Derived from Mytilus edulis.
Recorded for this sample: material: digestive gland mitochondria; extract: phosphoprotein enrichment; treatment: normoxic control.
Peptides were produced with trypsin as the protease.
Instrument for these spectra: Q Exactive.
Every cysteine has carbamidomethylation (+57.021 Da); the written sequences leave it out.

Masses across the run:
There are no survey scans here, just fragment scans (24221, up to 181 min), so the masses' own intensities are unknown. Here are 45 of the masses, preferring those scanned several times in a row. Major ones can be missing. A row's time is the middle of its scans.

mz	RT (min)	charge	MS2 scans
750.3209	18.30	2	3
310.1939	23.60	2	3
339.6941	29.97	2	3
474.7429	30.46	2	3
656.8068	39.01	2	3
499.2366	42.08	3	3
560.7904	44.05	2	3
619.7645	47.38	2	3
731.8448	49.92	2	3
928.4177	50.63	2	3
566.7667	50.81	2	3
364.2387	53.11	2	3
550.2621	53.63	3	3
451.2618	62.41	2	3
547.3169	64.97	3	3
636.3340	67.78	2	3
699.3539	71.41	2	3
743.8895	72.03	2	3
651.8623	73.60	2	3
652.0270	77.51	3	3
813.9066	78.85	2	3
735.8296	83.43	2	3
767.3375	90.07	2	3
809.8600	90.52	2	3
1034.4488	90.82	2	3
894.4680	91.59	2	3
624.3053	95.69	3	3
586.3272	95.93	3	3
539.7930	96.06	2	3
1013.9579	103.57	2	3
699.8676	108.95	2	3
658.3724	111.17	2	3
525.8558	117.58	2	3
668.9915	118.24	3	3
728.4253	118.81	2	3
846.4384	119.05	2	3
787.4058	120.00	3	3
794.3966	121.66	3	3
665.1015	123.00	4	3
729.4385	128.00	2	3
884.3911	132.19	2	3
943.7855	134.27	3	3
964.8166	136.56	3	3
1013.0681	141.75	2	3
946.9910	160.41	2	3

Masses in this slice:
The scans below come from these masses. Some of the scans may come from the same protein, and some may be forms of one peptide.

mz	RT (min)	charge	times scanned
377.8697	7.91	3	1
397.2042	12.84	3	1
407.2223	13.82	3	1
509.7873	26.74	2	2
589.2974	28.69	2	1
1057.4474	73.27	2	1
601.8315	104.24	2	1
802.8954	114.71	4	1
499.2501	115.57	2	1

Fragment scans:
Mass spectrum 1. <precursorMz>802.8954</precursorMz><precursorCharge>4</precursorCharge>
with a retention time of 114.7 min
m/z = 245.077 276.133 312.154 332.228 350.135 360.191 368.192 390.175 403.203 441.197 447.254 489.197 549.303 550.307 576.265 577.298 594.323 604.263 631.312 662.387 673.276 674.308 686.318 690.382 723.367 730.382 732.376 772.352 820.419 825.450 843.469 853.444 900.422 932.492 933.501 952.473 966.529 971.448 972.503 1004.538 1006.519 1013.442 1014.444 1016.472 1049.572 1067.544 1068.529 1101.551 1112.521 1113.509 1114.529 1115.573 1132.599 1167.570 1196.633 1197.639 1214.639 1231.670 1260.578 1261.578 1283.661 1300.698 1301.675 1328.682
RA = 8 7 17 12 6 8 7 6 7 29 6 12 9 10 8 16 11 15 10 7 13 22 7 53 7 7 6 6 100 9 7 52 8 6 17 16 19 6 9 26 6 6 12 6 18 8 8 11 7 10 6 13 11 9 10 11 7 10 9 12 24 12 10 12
Annotation: none made
First choice: unknown

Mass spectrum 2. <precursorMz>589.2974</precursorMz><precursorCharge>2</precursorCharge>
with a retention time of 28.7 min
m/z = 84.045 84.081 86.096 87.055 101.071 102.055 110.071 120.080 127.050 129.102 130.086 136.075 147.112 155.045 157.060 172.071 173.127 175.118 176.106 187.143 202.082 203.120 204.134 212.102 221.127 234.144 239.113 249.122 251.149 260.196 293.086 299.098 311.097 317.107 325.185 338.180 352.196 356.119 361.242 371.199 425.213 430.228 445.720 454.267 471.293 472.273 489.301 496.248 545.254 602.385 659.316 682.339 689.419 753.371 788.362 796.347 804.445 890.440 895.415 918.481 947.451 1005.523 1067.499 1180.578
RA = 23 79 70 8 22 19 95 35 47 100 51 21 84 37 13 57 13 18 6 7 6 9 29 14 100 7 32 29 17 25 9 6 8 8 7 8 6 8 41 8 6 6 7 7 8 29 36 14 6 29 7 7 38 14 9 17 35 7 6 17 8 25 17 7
Annotation:
147.112 → y1
204.134 → y2
682.339 → y6
753.371 → y7
890.440 → y8
445.720 → y8++
425.213 → b4
496.248 → b5
659.316 → b6
788.362 → b7
129.102 → y1-H2O
130.086 → y1-NH3
157.060 → b2-H2O
338.180 → internal SLH
84.045 → imm. E-H2O
84.081 → imm. K-NH3
86.096 → imm. L/I
102.055 → imm. E
110.071 → imm. H
136.075 → imm. Y
First choice: SSLHAYESVGK
Reliability: probable, 95%
Apparently also in the isolation window: GNSNDSIQTIK, 2+, precursor 588.80. Ions: b2 172.071, y2 260.196, y3 361.242, y4 489.301, y5 602.385, y6 689.419, y7 804.445, y8 918.481, y9 1005.523

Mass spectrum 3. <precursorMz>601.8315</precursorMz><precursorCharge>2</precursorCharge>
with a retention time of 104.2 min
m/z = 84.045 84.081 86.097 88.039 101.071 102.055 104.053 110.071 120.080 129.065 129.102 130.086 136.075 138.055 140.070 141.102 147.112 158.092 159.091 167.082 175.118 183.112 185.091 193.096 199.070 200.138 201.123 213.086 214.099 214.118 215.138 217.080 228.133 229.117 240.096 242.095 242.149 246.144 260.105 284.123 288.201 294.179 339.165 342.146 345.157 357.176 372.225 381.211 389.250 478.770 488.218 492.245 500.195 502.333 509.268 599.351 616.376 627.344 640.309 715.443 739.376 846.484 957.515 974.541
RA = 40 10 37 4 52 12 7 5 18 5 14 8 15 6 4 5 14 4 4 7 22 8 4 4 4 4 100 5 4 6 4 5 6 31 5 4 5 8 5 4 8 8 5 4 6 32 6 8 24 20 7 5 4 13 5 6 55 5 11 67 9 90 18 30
Annotation:
175.118 → y1
288.201 → y2
389.250 → y3
502.333 → y4
616.376 → y5
715.443 → y6
846.484 → y7
974.541 → y8
229.117 → b2
357.176 → b3
488.218 → b4
158.092 → y1-NH3
372.225 → y3-NH3
599.351 → y5-NH3
957.515 → y8-NH3
478.770 → y8-H2O++
339.165 → b3-H2O
88.039 → a1
201.123 → a2
200.138 → internal NI-CO
214.118 → internal VN
215.138 → internal IT
228.133 → internal NI
242.149 → internal LQ
260.105 → internal QM
345.157 → internal MVN
84.045 → imm. Q-NH3
86.097 → imm. L/I
101.071 → imm. Q
104.053 → imm. M
First choice: DLQMVNITLR
Reliability: confident, 99%
Apparently also in the isolation window: ETADTDTAEQVMQSFK, 3+, precursor 600.94. Ions: y1 147.112, y2 294.179, y3 381.211, y4 509.268, y5 640.309, y6 739.376

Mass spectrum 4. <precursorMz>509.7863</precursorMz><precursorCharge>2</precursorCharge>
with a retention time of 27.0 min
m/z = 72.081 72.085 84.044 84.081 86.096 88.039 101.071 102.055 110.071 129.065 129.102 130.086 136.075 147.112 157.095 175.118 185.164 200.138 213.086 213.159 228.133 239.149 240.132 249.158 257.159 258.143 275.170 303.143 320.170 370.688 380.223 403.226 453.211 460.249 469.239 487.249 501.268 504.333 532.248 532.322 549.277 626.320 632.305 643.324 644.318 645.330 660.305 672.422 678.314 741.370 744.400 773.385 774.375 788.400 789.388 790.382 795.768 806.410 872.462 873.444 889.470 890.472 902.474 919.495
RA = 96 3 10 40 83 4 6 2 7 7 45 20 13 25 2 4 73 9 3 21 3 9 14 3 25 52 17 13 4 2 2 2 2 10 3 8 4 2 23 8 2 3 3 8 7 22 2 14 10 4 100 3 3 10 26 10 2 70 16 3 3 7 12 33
Annotation:
147.112 → y1
275.170 → y2
487.249 → y4
806.410 → y6
919.495 → y7
460.249 → y7++
213.159 → b2
532.322 → b4
744.400 → b6
872.462 → b7
129.102 → y1-H2O
130.086 → y1-NH3
257.159 → y2-H2O
258.143 → y2-NH3
469.239 → y4-H2O
626.320 → y5-NH3
788.400 → y6-H2O
789.388 → y6-NH3
902.474 → y7-NH3
185.164 → a2
501.268 → precursor-NH3++
213.086 → internal PD
320.170 → internal YR
532.248 → internal YRPD
72.081 → imm. V
84.044 → imm. Q-NH3
84.081 → imm. K-NH3
86.096 → imm. L/I
88.039 → imm. D
101.071 → imm. Q
136.075 → imm. Y
First choice: VLYRPDQK
Reliability: confident, 99%

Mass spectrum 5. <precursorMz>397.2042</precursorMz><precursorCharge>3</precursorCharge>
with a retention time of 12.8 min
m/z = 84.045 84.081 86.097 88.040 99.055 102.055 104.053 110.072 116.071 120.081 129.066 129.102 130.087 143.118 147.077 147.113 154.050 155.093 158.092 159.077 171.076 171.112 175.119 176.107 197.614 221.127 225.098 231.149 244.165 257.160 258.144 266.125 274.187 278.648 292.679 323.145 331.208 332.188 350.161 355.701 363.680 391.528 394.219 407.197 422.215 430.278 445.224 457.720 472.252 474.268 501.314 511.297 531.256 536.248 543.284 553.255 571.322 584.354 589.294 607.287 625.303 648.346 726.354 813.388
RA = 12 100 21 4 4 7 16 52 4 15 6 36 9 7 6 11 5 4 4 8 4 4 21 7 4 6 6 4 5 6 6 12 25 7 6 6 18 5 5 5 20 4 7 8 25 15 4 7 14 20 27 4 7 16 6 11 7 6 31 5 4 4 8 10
Annotation:
175.119 → y1
274.187 → y2
474.268 → y4
589.294 → y5
726.354 → y6
363.680 → y6++
813.388 → y7
407.197 → y7++
457.720 → y8++
531.256 → y9++
158.092 → y1-NH3
257.160 → y2-NH3
350.161 → b6-NH3++
391.528 → precursor-NH3+++
84.045 → imm. E-H2O
84.081 → imm. K-NH3
88.040 → imm. D
102.055 → imm. E
110.072 → imm. H
120.081 → imm. F
First choice: KFTSHDAEVR
Reliability: confident, 99%

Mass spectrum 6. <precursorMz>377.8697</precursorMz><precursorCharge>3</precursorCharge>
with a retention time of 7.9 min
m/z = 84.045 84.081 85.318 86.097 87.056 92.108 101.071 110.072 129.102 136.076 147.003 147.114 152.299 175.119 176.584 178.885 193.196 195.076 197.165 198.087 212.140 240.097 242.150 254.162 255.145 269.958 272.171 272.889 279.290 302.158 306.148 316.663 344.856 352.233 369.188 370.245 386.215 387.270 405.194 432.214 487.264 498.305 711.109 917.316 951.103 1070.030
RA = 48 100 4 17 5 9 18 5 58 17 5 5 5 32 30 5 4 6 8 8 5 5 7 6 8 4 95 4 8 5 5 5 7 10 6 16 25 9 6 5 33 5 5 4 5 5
Annotation:
175.119 → y1
272.171 → y2
386.215 → y3
487.264 → y4
370.245 → b3
498.305 → b4
254.162 → y2-H2O
255.145 → y2-NH3
369.188 → y3-NH3
352.233 → b3-H2O
84.045 → imm. Q-NH3
84.081 → imm. K-NH3
86.097 → imm. L/I
87.056 → imm. N
101.071 → imm. Q
First choice: KLQQM[Oxidation]TNPR
Reliability: confident, 99%

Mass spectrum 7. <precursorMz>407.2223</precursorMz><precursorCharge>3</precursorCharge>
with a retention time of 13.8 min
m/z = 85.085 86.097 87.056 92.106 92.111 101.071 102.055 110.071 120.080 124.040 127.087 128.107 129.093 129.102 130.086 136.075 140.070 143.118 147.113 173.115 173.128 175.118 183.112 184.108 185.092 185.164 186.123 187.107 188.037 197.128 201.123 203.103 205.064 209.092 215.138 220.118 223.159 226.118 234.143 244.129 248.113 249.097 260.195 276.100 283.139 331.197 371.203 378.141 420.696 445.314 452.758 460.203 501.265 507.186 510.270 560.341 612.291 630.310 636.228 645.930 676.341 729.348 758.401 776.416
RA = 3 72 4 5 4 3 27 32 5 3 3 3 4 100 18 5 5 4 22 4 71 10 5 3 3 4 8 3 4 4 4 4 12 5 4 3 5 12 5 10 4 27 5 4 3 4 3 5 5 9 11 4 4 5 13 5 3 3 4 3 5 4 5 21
Annotation:
147.113 → y1
260.195 → y2
445.314 → y4
223.159 → y4++
560.341 → y5
776.416 → y7
452.758 → y8++
510.270 → y9++
201.123 → b2
129.102 → y1-H2O
130.086 → y1-NH3
758.401 → y7-H2O
501.265 → y9-H2O++
183.112 → b2-H2O
173.128 → a2
186.123 → internal GK
244.129 → internal DK
460.203 → internal DKTD
86.097 → imm. L/I
First choice: SLDKTDDGKLK
Reliability: confident, 99%

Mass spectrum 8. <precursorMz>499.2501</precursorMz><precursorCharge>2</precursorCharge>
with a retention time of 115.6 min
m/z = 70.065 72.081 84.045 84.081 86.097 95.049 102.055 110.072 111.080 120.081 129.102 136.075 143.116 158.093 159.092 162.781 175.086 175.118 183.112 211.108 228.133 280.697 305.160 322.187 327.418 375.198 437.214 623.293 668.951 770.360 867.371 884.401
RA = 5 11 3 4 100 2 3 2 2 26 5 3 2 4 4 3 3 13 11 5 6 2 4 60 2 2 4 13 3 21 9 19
Annotation:
175.118 → y1
322.187 → y2
437.214 → y3
623.293 → y4
770.360 → y5
884.401 → y6
228.133 → b2
375.198 → b3
158.093 → y1-NH3
305.160 → y2-NH3
867.371 → y6-NH3
211.108 → b2-NH3
86.097 → imm. L/I
120.081 → imm. F
159.092 → imm. W
First choice: INFWDFR
Reliability: confident, 99%

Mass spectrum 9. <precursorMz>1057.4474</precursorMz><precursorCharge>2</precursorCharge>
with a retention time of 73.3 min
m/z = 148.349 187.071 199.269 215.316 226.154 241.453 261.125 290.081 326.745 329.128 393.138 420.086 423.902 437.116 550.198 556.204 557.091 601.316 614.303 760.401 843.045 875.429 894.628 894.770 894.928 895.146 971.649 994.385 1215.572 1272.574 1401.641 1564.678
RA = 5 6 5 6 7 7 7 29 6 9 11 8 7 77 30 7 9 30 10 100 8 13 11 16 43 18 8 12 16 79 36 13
Annotation:
760.401 → y7
875.429 → y8
1215.572 → y11
1272.574 → y12
1401.641 → y13
1564.678 → y14
290.081 → b2
437.116 → b3
550.198 → b4
187.071 → internal EG
261.125 → internal M[Oxidation]L
329.128 → internal PCA
First choice: CEM[Oxidation]LYEGPQDDPCATAIK
Reliability: probable, 90%

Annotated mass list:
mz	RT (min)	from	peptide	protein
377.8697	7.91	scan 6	KLQQM[Oxidation]TNPR	DNAJC11 (A0A8S3TCL9)
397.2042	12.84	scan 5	KFTSHDAEVR	DNAJC11 (A0A8S3TCL9)
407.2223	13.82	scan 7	SLDKTDDGKLK	THOP1 (A0A8S3VGP3)
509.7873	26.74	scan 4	VLYRPDQK	PHB2 (A0A8S3RSP0)
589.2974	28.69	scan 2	SSLHAYESVGK	THOP1 (A0A8S3VGP3)
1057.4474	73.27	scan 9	CEM[Oxidation]LYEGPQDDPCATAIK	EEF2 (A0A8S3SWV3)
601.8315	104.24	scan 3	DLQMVNITLR	PHB2 (A0A8S3RSP0)
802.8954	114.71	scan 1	unknown	-
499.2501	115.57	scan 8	INFWDFR	THOP1 (A0A8S3VGP3)

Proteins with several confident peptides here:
- Scans 2, 7 and 8: 3 peptides of THOP1 (MEDL_68203, A0A8S3VGP3). These scans cover residues 134-144, 296-306 and 422-428 of its 772 residues.
- Scans 3 and 4: 2 peptides of PHB2 (MEDL_23661, A0A8S3RSP0). These scans cover residues 95-112 of its 367 residues.
- Scans 5 and 6: 2 peptides of DNAJC11 (MEDL_44053, A0A8S3TCL9). These scans cover residues 115-123 and 310-319 of its 542 residues.